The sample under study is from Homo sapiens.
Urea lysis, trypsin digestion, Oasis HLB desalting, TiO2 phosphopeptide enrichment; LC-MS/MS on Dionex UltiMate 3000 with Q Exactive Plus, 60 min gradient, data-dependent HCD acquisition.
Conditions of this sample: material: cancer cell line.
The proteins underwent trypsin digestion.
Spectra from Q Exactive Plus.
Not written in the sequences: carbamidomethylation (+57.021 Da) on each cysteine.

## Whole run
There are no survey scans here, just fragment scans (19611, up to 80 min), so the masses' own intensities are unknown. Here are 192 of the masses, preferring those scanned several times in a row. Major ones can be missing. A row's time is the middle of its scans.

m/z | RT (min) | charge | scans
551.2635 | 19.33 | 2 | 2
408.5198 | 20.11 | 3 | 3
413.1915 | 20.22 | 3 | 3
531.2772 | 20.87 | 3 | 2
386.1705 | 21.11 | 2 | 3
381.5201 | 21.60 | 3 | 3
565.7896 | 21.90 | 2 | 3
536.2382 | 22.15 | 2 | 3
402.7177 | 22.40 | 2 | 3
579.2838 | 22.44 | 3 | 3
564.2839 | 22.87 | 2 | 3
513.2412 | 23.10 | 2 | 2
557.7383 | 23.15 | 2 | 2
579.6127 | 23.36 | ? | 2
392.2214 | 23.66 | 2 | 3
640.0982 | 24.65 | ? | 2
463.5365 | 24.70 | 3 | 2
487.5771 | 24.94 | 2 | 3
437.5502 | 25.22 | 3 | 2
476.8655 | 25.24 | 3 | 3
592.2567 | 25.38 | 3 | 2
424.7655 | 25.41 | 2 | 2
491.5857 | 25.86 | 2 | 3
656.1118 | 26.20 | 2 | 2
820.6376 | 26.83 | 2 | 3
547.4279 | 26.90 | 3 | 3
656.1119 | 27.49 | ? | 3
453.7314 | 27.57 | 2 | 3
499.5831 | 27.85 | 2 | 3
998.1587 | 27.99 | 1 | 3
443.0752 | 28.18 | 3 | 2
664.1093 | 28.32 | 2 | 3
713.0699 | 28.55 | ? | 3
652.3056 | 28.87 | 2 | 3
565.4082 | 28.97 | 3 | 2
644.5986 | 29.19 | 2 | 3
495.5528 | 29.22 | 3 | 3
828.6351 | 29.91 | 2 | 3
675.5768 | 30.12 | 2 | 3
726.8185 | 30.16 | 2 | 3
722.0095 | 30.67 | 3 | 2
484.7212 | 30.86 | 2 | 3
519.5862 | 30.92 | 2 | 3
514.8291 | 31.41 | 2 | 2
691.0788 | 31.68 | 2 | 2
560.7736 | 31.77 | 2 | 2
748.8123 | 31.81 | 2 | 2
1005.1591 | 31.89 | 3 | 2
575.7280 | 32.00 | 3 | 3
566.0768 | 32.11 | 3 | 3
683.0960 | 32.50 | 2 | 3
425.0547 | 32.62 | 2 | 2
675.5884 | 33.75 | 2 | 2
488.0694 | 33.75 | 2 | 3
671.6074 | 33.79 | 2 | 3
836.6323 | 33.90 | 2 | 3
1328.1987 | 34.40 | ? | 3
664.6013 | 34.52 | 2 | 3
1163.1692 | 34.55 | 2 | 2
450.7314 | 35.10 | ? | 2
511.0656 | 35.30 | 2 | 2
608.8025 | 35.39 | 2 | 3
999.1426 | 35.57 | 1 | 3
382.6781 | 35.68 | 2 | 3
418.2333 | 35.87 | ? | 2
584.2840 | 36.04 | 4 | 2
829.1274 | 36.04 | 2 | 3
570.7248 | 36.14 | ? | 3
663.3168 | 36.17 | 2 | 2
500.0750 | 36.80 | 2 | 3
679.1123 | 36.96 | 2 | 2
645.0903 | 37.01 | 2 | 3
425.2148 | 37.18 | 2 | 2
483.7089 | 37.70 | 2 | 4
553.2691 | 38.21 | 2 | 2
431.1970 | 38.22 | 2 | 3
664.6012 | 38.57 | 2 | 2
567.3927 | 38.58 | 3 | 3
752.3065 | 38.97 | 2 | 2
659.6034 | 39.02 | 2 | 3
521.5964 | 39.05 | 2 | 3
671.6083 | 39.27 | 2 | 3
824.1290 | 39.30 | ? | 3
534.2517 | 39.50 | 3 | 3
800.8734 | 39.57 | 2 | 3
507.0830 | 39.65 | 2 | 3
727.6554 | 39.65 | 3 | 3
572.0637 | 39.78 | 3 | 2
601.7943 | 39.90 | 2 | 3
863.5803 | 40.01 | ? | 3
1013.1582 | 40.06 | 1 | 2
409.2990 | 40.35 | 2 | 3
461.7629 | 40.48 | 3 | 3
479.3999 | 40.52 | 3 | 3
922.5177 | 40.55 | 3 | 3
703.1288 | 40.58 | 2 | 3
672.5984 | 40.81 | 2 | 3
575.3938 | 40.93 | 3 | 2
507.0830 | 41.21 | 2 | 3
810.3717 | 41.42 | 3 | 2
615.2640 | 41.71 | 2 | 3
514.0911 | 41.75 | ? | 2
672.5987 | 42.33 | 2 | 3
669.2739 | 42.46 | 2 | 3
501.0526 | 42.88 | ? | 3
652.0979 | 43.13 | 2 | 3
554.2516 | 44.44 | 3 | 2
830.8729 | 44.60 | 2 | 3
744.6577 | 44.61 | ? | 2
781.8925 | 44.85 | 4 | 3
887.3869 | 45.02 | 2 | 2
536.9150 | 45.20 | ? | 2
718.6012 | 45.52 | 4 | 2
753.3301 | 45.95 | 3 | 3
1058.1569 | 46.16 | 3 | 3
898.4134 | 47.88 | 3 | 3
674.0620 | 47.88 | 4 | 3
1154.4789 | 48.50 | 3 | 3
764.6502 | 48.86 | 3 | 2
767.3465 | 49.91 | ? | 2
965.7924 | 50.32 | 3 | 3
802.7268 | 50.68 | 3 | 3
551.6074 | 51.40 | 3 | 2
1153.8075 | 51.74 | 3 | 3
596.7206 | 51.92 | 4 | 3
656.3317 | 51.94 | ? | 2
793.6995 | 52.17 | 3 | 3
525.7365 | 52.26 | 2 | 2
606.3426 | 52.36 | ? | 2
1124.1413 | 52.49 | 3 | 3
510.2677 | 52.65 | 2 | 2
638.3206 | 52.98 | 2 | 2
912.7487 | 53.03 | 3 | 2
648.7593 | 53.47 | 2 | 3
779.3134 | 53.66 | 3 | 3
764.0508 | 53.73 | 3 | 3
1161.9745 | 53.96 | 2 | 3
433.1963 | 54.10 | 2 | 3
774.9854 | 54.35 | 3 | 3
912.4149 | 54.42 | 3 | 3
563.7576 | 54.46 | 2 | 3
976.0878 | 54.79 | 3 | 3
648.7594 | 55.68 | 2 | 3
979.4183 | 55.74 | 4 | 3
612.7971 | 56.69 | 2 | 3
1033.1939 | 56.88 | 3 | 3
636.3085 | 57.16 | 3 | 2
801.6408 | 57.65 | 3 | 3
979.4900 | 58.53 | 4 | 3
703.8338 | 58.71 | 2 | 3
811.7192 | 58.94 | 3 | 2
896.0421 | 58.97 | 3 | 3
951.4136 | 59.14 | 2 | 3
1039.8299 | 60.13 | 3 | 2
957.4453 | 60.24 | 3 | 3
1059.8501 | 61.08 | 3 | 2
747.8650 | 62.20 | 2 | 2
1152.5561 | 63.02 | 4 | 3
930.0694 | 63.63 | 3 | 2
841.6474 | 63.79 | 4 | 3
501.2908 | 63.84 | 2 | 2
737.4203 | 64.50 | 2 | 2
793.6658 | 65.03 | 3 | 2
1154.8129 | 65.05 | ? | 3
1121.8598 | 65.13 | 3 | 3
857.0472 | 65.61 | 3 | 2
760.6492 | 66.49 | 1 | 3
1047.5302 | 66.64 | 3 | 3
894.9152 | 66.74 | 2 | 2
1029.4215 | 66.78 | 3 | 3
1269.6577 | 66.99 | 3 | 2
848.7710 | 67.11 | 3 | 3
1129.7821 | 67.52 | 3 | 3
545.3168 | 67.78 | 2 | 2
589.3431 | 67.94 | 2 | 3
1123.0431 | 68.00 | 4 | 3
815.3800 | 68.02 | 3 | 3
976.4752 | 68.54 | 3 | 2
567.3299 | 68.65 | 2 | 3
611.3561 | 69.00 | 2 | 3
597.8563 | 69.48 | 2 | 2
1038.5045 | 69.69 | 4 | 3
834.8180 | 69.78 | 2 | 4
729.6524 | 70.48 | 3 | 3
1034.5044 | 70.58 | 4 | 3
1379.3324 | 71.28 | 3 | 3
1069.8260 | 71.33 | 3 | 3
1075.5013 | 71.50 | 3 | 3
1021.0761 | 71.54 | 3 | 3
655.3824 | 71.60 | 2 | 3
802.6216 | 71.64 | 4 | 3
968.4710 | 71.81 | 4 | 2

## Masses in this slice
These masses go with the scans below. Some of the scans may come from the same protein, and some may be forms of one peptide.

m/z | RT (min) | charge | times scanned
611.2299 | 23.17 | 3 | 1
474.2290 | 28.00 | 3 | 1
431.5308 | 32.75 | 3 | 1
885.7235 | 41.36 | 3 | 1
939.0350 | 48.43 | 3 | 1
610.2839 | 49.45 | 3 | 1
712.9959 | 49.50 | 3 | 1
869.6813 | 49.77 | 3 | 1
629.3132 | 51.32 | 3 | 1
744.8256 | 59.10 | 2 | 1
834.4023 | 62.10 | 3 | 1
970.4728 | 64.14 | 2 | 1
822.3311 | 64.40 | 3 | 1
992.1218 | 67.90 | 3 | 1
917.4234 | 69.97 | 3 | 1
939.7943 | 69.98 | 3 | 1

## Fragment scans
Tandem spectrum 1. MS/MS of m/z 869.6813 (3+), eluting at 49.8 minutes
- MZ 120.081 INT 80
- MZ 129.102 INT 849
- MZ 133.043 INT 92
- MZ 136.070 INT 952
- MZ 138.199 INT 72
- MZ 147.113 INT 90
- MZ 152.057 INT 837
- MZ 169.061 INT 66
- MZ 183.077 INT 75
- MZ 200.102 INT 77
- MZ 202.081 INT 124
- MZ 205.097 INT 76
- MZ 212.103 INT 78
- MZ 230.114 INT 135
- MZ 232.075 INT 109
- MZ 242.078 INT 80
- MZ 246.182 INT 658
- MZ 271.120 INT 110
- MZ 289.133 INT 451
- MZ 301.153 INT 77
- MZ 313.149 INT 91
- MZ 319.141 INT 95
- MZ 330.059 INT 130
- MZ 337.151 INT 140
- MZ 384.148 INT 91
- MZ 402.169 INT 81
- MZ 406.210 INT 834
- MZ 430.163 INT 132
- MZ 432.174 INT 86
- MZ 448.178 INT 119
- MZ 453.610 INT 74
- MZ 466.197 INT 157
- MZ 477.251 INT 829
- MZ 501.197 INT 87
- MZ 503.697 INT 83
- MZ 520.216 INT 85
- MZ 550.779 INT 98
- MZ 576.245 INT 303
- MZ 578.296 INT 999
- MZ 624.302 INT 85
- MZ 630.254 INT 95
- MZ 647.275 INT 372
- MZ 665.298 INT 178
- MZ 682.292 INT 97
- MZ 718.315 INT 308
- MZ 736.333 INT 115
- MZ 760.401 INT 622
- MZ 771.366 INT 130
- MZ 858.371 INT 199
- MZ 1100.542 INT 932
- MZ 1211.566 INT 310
Ion assignments:
* 246.182 = y2 +KV
* 406.210 = y3 +C
* 477.251 = y4 +A
* 578.296 = y5 +T
* 858.371 = y7 +S(+79.97)L
* 202.081 = b3 +GGS
* 466.197 = b5 +YT
* 665.298 = b7 +QA
* 736.333 = b8 +A
* 760.401 = y7-H3PO4
* 448.178 = b5-H2O
* 576.245 = b6-H2O
* 647.275 = b7-H2O
* 718.315 = b8-H2O
* 200.102 = internal QA
* 212.103 = internal TQ-H2O
* 230.114 = internal TQ
* 232.075 = internal AC
* 289.133 = internal CK
* 301.153 = internal TQA
* 133.043 = imm(C(cam))
Best match: GGSYTQAASSDSAQGS(+79.97)DVS(+79.97)LTACKV
Reliability: likely, 75%
Not ruled out: GGSYTQAASSDS(+79.97)AQGSDVS(+79.97)LTACKV (unlikely, 5%)
These differ only in where the modification sits.
Source protein: HLA class I histocompatibility antigen, A alpha chain (HLA-A, P04439), if the peptide is right

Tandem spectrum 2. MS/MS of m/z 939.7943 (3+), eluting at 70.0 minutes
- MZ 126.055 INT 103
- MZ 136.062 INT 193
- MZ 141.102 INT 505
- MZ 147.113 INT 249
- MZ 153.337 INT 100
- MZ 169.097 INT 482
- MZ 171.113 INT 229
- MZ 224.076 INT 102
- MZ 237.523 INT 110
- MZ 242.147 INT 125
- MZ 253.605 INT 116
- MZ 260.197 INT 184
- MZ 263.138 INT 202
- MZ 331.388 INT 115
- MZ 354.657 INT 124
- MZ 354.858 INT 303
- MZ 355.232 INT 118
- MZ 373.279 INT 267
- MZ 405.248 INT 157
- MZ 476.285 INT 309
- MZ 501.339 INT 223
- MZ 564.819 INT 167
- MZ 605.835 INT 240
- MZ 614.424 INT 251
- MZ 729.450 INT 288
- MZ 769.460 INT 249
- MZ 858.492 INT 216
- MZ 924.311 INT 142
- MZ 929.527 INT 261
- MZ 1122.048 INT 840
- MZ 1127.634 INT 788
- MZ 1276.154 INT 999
Ion assignments:
* 147.113 = y1 +K
* 260.197 = y2 +L
* 373.279 = y3 +L
* 501.339 = y4 +Q
* 614.424 = y5 +I
* 729.450 = y6 +D
* 858.492 = y7 +E
* 929.527 = y8 +A
* 1127.634 = y10 +PT
* 169.097 = b2 +AP
* 476.285 = b5 +PPL
* 769.460 = b8 +PPV
* 605.835 = y11-H3PO4++
* 1276.154 = y23-H3PO4++
* 141.102 = a2
* 242.147 = internal IQ
* 263.138 = internal VY
* 355.232 = internal IQL
* 405.248 = internal PPPL
Best match: APPPLPPVYSMETET(+79.97)PTAEDIQLLK
Reliability: probable, 90%
Not ruled out: none close
Source protein: Serine/threonine-protein phosphatase 2A 56 kDa regulatory subunit delta isoform (PPP2R5D, Q14738)

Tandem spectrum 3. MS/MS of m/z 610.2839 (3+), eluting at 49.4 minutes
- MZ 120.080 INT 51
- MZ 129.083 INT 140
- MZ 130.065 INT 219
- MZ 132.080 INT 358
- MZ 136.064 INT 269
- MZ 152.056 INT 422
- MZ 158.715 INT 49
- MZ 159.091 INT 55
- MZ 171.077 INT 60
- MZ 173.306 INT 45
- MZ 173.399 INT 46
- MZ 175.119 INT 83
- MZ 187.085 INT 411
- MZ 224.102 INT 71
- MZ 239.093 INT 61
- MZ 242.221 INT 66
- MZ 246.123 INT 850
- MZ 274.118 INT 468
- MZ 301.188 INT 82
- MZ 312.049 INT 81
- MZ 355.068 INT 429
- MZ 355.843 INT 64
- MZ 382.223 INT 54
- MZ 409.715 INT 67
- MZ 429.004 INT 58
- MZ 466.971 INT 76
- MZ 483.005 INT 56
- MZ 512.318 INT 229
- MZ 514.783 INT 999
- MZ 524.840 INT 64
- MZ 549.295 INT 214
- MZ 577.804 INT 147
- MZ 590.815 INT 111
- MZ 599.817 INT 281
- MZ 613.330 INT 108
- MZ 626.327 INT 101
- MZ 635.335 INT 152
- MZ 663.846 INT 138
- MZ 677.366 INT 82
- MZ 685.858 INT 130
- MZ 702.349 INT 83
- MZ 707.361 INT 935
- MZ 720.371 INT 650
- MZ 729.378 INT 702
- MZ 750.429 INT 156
Ion assignments:
* 175.119 = y1 +R
* 409.715 = y7++
* 514.783 = y9++ +PL
* 274.118 = b2 +SW
* 549.295 = y10-H3PO4++
* 599.817 = y11-H3PO4++
* 635.335 = y12-H3PO4++
* 685.858 = y13-H3PO4++
* 729.378 = y14-H3PO4++
* 246.123 = a2
* 120.080 = imm(F)
* 159.091 = imm(W)
Best match: SWSTATS(+79.97)PLGGERPFR
Reliability: probable, 95%
Not ruled out: none close
Source protein: LIM and calponin homology domains-containing protein 1 (LIMCH1, Q9UPQ0)

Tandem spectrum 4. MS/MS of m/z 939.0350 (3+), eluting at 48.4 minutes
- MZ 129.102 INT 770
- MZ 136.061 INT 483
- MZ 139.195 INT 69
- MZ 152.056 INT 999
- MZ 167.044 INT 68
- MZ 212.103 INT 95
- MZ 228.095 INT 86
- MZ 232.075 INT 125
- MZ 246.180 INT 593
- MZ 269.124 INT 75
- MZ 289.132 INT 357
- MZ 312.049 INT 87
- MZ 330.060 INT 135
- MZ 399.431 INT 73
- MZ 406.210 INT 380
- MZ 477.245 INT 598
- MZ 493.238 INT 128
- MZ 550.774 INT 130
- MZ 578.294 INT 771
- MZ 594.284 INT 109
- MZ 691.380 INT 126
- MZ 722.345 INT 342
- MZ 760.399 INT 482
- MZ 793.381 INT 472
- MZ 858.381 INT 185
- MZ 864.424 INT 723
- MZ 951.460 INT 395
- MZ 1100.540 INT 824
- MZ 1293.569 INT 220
Ion assignments:
* 246.180 = y2 +KV
* 406.210 = y3 +C
* 477.245 = y4 +A
* 578.294 = y5 +T
* 691.380 = y6 +L
* 858.381 = y7 +S(+79.97)
* 493.238 = b5
* 594.284 = b6 +T
* 722.345 = b7 +Q
* 793.381 = b8 +A
* 864.424 = b9 +A
* 951.460 = b10 +S
* 760.399 = y7-H3PO4
* 289.132 = b6-NH3++
* 1293.569 = b14-H3PO4
* 232.075 = internal AC
Best match: KGGSYTQAASS(+79.97)DSAQGS(+79.97)DVS(+79.97)LTACKV
Reliability: possible, 40%
Not ruled out: KGGSYTQAASSDS(+79.97)AQGS(+79.97)DVS(+79.97)LTACKV (unlikely, 35%); KGGSYTQAAS(+79.97)SDSAQGS(+79.97)DVS(+79.97)LTACKV (unlikely, 15%)
These differ only in where the modification sits.
Source protein: HLA class I histocompatibility antigen, A alpha chain (HLA-A, P04439)

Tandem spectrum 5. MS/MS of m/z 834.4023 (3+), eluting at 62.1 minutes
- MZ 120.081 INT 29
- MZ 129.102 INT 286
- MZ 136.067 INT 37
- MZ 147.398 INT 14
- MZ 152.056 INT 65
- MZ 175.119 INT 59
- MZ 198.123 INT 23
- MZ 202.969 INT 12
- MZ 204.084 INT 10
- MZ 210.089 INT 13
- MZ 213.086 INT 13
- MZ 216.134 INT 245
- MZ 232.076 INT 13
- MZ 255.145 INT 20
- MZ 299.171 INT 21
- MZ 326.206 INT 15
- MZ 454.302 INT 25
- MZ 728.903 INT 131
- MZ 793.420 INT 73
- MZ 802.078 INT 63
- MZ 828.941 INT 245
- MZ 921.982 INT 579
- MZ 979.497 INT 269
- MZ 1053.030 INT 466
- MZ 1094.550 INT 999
Ion assignments:
* 175.119 = y1 +R
* 728.903 = y12++
* 793.420 = y13++ +E
* 828.941 = y14++ +A
* 921.982 = y15++ +W
* 979.497 = y16++ +D
* 1053.030 = y17++ +F
* 216.134 = b2 +SK
* 1094.550 = y18-H3PO4++
* 198.123 = b2-H2O
* 299.171 = b3-H3PO4
* 120.081 = imm(F)
Best match: SKT(+79.97)FDWAEFRPIQQALAQER
Reliability: probable, 90%
Not ruled out: none close
Source protein: Myosin phosphatase Rho-interacting protein (MPRIP, Q6WCQ1)

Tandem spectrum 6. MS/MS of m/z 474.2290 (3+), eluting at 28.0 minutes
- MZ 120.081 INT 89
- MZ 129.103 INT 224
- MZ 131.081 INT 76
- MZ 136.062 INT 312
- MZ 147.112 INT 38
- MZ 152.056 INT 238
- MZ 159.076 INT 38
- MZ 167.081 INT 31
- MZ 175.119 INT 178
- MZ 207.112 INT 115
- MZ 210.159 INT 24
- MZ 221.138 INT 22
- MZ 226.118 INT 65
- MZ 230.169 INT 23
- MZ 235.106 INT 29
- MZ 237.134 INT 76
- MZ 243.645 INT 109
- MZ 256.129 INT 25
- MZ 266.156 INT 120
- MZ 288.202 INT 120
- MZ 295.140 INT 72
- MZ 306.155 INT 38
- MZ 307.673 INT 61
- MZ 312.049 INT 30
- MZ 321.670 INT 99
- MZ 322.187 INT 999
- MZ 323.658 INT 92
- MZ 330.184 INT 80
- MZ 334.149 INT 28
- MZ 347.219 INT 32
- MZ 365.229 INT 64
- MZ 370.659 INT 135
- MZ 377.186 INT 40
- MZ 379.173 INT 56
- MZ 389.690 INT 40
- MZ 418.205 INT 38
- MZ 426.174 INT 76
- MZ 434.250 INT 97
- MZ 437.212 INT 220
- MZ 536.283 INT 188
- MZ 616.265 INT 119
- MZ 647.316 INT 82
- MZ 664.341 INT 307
Ion assignments:
* 175.119 = y1 +R
* 322.187 = y2 +F
* 437.212 = y3 +D
* 536.283 = y4 +V
* 664.341 = y5 +Q
* 365.229 = b3 +KVH
* 379.173 = b6++ +S(+79.97)PQ
* 647.316 = y5-NH3
* 210.159 = b2-H2O
* 347.219 = b3-H2O
* 434.250 = b4-H3PO4
* 266.156 = b5-H3PO4++
* 330.184 = b6-H3PO4++
* 370.659 = b6-NH3++
* 226.118 = internal PQ
* 237.134 = internal VH
* 120.081 = imm(F)
Best match: KVHS(+79.97)PQQVDFR
Reliability: confident, 99%
Not ruled out: none close
Source protein: Myosin light chain kinase, smooth muscle (MYLK, Q15746)

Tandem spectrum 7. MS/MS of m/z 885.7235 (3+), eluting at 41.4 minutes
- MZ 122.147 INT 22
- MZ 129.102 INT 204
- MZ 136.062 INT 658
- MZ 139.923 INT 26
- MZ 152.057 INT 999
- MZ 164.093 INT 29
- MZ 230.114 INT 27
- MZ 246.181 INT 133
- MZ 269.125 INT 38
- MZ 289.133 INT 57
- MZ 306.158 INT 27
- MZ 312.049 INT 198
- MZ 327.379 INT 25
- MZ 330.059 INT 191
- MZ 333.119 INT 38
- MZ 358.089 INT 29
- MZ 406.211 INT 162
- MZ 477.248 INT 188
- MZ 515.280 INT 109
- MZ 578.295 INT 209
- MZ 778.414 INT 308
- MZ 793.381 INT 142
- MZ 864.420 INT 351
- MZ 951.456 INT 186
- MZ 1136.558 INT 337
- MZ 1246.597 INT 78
Ion assignments:
* 246.181 = y2 +KV
* 406.211 = y3 +C
* 477.248 = y4 +A
* 578.295 = y5 +T
* 778.414 = y7 +SL
* 1136.558 = y11
* 793.381 = b8
* 864.420 = b9 +A
* 951.456 = b10 +S
* 1246.597 = y12-H2O
* 289.133 = b6-NH3++
* 230.114 = internal TQ
* 333.119 = internal TAC
Best match: KGGSYTQAASS(+79.97)DSAQGSDVSLTACKV
Reliability: possible, 40%
Not ruled out: KGGSYTQAASSDS(+79.97)AQGSDVSLTACKV (possible, 40%); KGGSYTQAAS(+79.97)SDSAQGSDVSLTACKV (unlikely, 5%)
These differ only in where the modification sits.
Source protein: HLA class I histocompatibility antigen, A alpha chain (HLA-A, P04439)

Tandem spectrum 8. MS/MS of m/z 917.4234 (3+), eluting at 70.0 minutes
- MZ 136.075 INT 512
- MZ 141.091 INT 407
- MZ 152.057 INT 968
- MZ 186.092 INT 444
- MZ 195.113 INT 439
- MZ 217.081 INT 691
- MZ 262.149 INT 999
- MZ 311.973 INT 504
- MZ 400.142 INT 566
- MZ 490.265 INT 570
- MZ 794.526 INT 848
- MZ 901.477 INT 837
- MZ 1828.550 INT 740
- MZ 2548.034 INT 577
Ion assignments:
* 262.149 = y2 +SR
* 490.265 = y4 +LD
* 901.477 = y8
* 217.081 = b2 +SE
* 400.142 = b5-H3PO4
* 136.075 = imm(Y)
Best match: SES(+79.97)GGLGVSMVEYVLSSSPADKLDSR
Reliability: unlikely, 25%
Not ruled out: SESGGLGVSMVEYVLSSS(+79.97)PADKLDSR (unlikely, 10%); SESGGLGVSMVEYVLS(+79.97)SSPADKLDSR (unlikely, 5%); SESGGLGVS(+79.97)MVEYVLSSSPADKLDSR (unlikely, 5%)
These differ only in where the modification sits.
Source protein: Pumilio homolog 2 (PUM2, Q8TB72), if the peptide is right

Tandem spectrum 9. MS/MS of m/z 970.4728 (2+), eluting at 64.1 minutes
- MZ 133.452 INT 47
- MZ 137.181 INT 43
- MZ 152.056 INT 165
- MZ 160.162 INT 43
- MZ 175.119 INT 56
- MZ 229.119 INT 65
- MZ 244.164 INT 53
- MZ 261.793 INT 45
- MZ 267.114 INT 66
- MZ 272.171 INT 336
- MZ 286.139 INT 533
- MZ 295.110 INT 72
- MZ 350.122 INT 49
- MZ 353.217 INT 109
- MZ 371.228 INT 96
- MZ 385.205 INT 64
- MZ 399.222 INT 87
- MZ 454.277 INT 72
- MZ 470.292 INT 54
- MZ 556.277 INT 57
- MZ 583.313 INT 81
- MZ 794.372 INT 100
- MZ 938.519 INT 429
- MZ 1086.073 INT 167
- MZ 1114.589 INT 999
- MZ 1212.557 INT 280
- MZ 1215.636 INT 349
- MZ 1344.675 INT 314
Ion assignments:
* 175.119 = y1 +R
* 272.171 = y2 +P
* 794.372 = y6
* 1212.557 = y10
* 229.119 = b2 +LD
* 286.139 = b3 +G
* 399.222 = b4 +L
* 454.277 = y4-H3PO4
* 583.313 = y5-H3PO4
* 1114.589 = y10-H3PO4
* 1215.636 = y11-H3PO4
* 1344.675 = y12-H3PO4
* 371.228 = a4
* 385.205 = internal DGLV
Best match: LDGLVETPTGYIES(+79.97)LPR
Reliability: confident, 99%
Not ruled out: none close
Source protein: Nucleosome assembly protein 1-like 1 (NAP1L1, P55209)

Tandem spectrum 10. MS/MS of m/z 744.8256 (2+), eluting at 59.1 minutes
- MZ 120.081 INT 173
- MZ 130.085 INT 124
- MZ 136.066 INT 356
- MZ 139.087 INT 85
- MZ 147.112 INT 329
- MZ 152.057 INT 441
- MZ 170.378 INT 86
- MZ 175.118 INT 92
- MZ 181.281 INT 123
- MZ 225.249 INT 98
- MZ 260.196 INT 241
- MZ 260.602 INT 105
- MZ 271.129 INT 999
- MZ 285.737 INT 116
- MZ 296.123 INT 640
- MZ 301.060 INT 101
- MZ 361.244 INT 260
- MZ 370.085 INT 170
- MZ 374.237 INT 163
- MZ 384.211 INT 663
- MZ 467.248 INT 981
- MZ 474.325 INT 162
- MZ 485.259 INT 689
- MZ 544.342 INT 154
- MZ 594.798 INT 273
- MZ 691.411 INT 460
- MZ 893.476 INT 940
Ion assignments:
* 147.112 = y1 +K
* 260.196 = y2 +L
* 374.237 = y3 +N
* 544.342 = y5 +GI
* 691.411 = y6 +F
* 893.476 = y8 +SD
* 370.085 = b3 +MAS(+79.97)
* 130.085 = y1-NH3
* 594.798 = y11-H3PO4++
* 120.081 = imm(F)
Best match: MAS(+79.97)PESDFGINLK
Reliability: confident, 99%
Not ruled out: none close
Source protein: Neuroblast differentiation-associated protein AHNAK (AHNAK, Q09666)

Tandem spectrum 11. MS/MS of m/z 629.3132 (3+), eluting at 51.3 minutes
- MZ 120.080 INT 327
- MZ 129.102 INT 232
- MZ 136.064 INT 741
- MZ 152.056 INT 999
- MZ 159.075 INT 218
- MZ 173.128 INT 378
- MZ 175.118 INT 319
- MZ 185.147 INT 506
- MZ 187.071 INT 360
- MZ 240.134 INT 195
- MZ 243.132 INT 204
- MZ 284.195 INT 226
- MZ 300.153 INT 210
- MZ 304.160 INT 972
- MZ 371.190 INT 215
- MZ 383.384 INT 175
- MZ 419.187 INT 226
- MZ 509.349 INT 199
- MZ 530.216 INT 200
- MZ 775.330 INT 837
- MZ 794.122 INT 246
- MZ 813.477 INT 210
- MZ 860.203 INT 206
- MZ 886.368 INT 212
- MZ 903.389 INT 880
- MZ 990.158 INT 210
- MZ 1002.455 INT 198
Ion assignments:
* 175.118 = y1 +R
* 304.160 = y2 +E
* 419.187 = y3 +D
* 775.330 = y6 +NNQ
* 903.389 = y7 +Q
* 1002.455 = y8 +V
* 187.071 = b2 +GE
* 300.153 = b3 +I
* 371.190 = b4 +A
* 530.216 = y4-NH3
* 886.368 = y7-NH3
* 159.075 = a2
* 243.132 = internal EI
* 284.195 = internal IAV
Best match: GEIAVLEATVQNNQDER
Reliability: confident, 99%
Not ruled out: none close
Source protein: Early endosome antigen 1 (EEA1, Q15075)

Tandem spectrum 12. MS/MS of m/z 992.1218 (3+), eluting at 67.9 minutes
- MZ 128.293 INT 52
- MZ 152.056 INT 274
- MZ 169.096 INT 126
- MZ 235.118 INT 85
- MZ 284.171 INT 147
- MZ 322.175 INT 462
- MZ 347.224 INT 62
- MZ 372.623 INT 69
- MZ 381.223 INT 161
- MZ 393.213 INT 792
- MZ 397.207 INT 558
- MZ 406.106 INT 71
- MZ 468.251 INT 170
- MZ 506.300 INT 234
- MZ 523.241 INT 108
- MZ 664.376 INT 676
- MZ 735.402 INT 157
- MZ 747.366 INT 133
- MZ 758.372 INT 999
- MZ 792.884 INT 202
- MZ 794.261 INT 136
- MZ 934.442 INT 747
Ion assignments:
* 284.171 = y2 +HK
* 381.223 = y3 +P
* 468.251 = y4 +S
* 664.376 = y6 +PV
* 758.372 = y14++
* 322.175 = b3 +(-17.03)-QLP
* 393.213 = b4 +A
* 506.300 = b5 +L
* 792.884 = y15-H3PO4++
* 934.442 = y18-H3PO4++
* 747.366 = b8-H2O
* 169.096 = internal PA
* 235.118 = internal PH
* 397.207 = internal PALD
Best match: (-17.03)-QLPALDGSLMGPES(+79.97)PPAQEEEAPVSPHK
Reliability: probable, 90%
Not ruled out: none close
Source protein: Protein KRI1 homolog (KRI1, Q8N9T8)

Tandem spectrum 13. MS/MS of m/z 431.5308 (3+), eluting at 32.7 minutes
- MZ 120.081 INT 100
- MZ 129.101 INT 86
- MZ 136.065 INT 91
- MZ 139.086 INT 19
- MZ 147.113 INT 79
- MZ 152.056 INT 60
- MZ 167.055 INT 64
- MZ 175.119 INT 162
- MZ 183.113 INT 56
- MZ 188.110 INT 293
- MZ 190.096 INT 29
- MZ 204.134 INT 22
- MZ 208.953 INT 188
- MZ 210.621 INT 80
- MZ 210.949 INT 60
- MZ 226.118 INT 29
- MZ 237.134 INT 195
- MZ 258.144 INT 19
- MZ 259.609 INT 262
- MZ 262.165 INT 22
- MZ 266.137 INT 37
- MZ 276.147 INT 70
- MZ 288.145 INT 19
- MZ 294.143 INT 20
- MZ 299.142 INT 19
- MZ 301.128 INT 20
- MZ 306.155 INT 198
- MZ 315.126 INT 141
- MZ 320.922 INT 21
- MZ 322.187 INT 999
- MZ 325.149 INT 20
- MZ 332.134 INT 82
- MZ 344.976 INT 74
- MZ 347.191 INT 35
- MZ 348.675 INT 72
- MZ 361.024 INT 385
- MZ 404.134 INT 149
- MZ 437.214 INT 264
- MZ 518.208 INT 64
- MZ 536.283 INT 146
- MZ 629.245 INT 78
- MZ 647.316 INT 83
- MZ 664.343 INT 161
Compared with scan 6, this peptide measures about 128.09 Da lighter. Recurring here: that scan's y1, y2, y3, y4 and y5. Moved by the same mass, divided by the ion's charge: that scan's b3 to 237.134 (b2 here), b6++ to 315.126 (b5++ here).
Ion assignments:
* 175.119 = y1 +R
* 322.187 = y2 +F
* 437.214 = y3 +D
* 536.283 = y4 +V
* 664.343 = y5 +Q
* 237.134 = b2 +VH
* 404.134 = b3 +S(+79.97)
* 629.245 = b5 +PQ
* 315.126 = b5++
* 647.316 = y5-NH3
* 306.155 = b3-H3PO4
* 266.137 = b5-H3PO4++
* 226.118 = internal PQ
* 120.081 = imm(F)
Best match: VHS(+79.97)PQQVDFR
Reliability: confident, 99%
Not ruled out: none close
Source protein: Myosin light chain kinase, smooth muscle (MYLK, Q15746)

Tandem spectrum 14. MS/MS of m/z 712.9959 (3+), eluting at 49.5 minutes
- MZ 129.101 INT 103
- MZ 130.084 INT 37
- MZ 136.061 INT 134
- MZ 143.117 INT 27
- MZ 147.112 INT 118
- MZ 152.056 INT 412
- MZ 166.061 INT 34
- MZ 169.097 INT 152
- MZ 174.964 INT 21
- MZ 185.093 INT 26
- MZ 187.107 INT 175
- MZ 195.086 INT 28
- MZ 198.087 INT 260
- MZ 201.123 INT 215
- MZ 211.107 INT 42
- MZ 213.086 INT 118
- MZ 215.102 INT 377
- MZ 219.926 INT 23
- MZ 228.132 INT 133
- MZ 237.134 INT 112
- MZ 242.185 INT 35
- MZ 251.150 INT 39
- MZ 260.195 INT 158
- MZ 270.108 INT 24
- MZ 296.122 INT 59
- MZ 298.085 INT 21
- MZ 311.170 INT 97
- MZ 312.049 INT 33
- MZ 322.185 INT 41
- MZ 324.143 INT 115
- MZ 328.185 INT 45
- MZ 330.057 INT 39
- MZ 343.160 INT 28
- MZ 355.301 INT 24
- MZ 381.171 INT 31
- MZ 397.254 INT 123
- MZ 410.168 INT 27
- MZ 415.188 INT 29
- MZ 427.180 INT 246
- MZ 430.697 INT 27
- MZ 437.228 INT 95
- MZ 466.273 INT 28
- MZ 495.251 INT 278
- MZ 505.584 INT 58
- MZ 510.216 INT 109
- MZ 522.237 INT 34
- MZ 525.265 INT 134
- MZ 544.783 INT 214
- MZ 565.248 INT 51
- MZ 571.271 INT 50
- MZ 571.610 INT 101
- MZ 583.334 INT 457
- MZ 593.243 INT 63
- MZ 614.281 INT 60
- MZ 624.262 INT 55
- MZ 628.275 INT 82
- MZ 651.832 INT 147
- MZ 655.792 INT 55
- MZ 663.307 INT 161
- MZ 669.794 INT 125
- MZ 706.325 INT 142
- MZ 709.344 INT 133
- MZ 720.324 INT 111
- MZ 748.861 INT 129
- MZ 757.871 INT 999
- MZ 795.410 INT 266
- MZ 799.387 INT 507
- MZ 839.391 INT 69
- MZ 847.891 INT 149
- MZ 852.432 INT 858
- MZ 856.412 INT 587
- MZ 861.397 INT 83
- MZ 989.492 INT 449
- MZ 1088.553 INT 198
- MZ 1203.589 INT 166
Ion assignments:
* 147.112 = y1 +K
* 260.195 = y2 +L
* 397.254 = y3 +H
* 583.334 = y4 +W
* 795.410 = y6 +PD
* 852.432 = y7 +G
* 989.492 = y8 +H
* 495.251 = y8++
* 1088.553 = y9 +V
* 544.783 = y9++
* 1203.589 = y10 +D
* 651.832 = y11++ +V
* 709.344 = y12++ +D
* 757.871 = y13++ +P
* 215.102 = b2 +VD
* 328.185 = b3 +I
* 129.101 = y1-H2O
* 130.084 = y1-NH3
* 242.185 = y2-H2O
* 748.861 = y13-H2O++
* 799.387 = y14-H3PO4++
* 856.412 = y15-H3PO4++
* 525.265 = b5-H3PO4
* 187.107 = a2
* 185.093 = internal PD-CO
* 195.086 = internal HG
* 213.086 = internal PD
* 228.132 = internal IN
* 237.134 = internal VH
* 251.150 = internal HL
* 270.108 = internal GPD
* 324.143 = internal WH
* 343.160 = internal DIN
* 427.180 = internal PDVD
* 437.228 = internal WHL
* 663.307 = internal PDVDVH
Best match: VDINT(+79.97)PDVDVHGPDWHLK
Reliability: confident, 99%
Not ruled out: none close
Source protein: Neuroblast differentiation-associated protein AHNAK (AHNAK, Q09666)

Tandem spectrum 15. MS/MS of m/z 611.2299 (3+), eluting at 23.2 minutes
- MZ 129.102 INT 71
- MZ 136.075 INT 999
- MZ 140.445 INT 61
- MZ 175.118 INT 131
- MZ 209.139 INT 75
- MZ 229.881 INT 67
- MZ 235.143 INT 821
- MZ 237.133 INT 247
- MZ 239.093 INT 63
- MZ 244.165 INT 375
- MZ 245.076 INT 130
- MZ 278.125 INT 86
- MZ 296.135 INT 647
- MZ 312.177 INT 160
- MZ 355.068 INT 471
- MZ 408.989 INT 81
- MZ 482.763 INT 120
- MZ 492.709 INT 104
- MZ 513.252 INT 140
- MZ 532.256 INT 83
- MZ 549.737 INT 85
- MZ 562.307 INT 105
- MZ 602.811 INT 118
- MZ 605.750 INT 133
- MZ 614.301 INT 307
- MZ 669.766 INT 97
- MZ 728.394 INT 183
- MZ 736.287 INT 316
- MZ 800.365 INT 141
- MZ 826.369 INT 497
Ion assignments:
* 175.118 = y1 +R
* 312.177 = y2 +H
* 513.252 = y4 +SN
* 614.301 = y5 +T
* 800.365 = y7 +GE
* 492.709 = y9-H3PO4++
* 736.287 = y13-H3PO4++
* 235.143 = a2
* 245.076 = internal DE
* 136.075 = imm(Y)
Best match: YVDEENS(+79.97)DGETSNHR
Reliability: confident, 99%
Not ruled out: none close
Source protein: Protein KRI1 homolog (KRI1, Q8N9T8)

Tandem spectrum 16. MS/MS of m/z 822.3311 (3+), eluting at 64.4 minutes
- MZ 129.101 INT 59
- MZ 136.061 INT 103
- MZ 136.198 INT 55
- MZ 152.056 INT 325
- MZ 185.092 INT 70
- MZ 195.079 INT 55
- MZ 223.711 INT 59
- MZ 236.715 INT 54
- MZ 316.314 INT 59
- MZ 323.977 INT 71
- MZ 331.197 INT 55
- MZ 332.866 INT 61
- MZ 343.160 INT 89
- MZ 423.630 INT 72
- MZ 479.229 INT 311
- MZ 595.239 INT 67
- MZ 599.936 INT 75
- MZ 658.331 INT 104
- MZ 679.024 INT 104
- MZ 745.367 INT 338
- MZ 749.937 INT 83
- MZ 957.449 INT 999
Ion assignments:
* 658.331 = y6
* 745.367 = y7 +S
* 957.449 = y9 +PD
* 479.229 = y9++
* 129.101 = y1-H2O
* 185.092 = internal SP
* 343.160 = internal IDN
Best match: NS(+79.97)TLS(+79.97)DSGMIDNLPDSPDEVAK
Reliability: unlikely, 15%
Not ruled out: NS(+79.97)TLSDS(+79.97)GMIDNLPDSPDEVAK (unlikely, 15%); NSTLS(+79.97)DS(+79.97)GMIDNLPDSPDEVAK (unlikely, 10%); NS(+79.97)T(+79.97)LSDSGMIDNLPDSPDEVAK (unlikely, 5%)
These differ only in where the modification sits.
Source protein: SH3 domain-binding protein 4 (SH3BP4, Q9P0V3), if the peptide is right

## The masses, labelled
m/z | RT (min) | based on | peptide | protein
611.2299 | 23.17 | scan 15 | YVDEENS(+79.97)DGETSNHR | KRI1
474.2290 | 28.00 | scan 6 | KVHS(+79.97)PQQVDFR | MYLK
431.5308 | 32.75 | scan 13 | VHS(+79.97)PQQVDFR | MYLK
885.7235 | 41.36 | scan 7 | KGGSYTQAASS(+79.97)DSAQGSDVSLTACKV (site uncertain) | HLA-A
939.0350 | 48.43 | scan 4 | KGGSYTQAASS(+79.97)DSAQGS(+79.97)DVS(+79.97)LTACKV (site uncertain) | HLA-A
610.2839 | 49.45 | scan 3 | SWSTATS(+79.97)PLGGERPFR | LIMCH1
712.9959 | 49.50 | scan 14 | VDINT(+79.97)PDVDVHGPDWHLK | AHNAK
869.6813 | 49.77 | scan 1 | GGSYTQAASSDSAQGS(+79.97)DVS(+79.97)LTACKV (uncertain) | HLA-A, if the peptide is right
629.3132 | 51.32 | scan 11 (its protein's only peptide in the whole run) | GEIAVLEATVQNNQDER | EEA1 (rests on one peptide)
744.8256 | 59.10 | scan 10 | MAS(+79.97)PESDFGINLK | AHNAK
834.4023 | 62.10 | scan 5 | SKT(+79.97)FDWAEFRPIQQALAQER | MPRIP
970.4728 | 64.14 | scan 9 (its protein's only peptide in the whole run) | LDGLVETPTGYIES(+79.97)LPR | NAP1L1 (rests on one peptide)
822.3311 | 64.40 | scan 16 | NS(+79.97)TLS(+79.97)DSGMIDNLPDSPDEVAK (only a guess) | SH3BP4, if the peptide is right
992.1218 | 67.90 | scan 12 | (-17.03)-QLPALDGSLMGPES(+79.97)PPAQEEEAPVSPHK | KRI1
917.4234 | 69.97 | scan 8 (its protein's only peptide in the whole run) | SES(+79.97)GGLGVSMVEYVLSSSPADKLDSR (only a guess) | PUM2, if the peptide is right (rests on one peptide)
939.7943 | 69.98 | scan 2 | APPPLPPVYSMETET(+79.97)PTAEDIQLLK | PPP2R5D

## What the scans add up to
- Scans 6 and 13: 2 peptides of Myosin light chain kinase, smooth muscle (MYLK, Q15746). These scans cover residues 944-954 of its 1914 residues.
- Scans 10 and 14: 2 peptides of Neuroblast differentiation-associated protein AHNAK (AHNAK, Q09666). These scans cover residues 4762-4779 and 5550-5562 of its 5890 residues.
- Scans 12 and 15: 2 peptides of Protein KRI1 homolog (KRI1, Q8N9T8). These scans cover residues 130-144 and 615-642 of its 703 residues.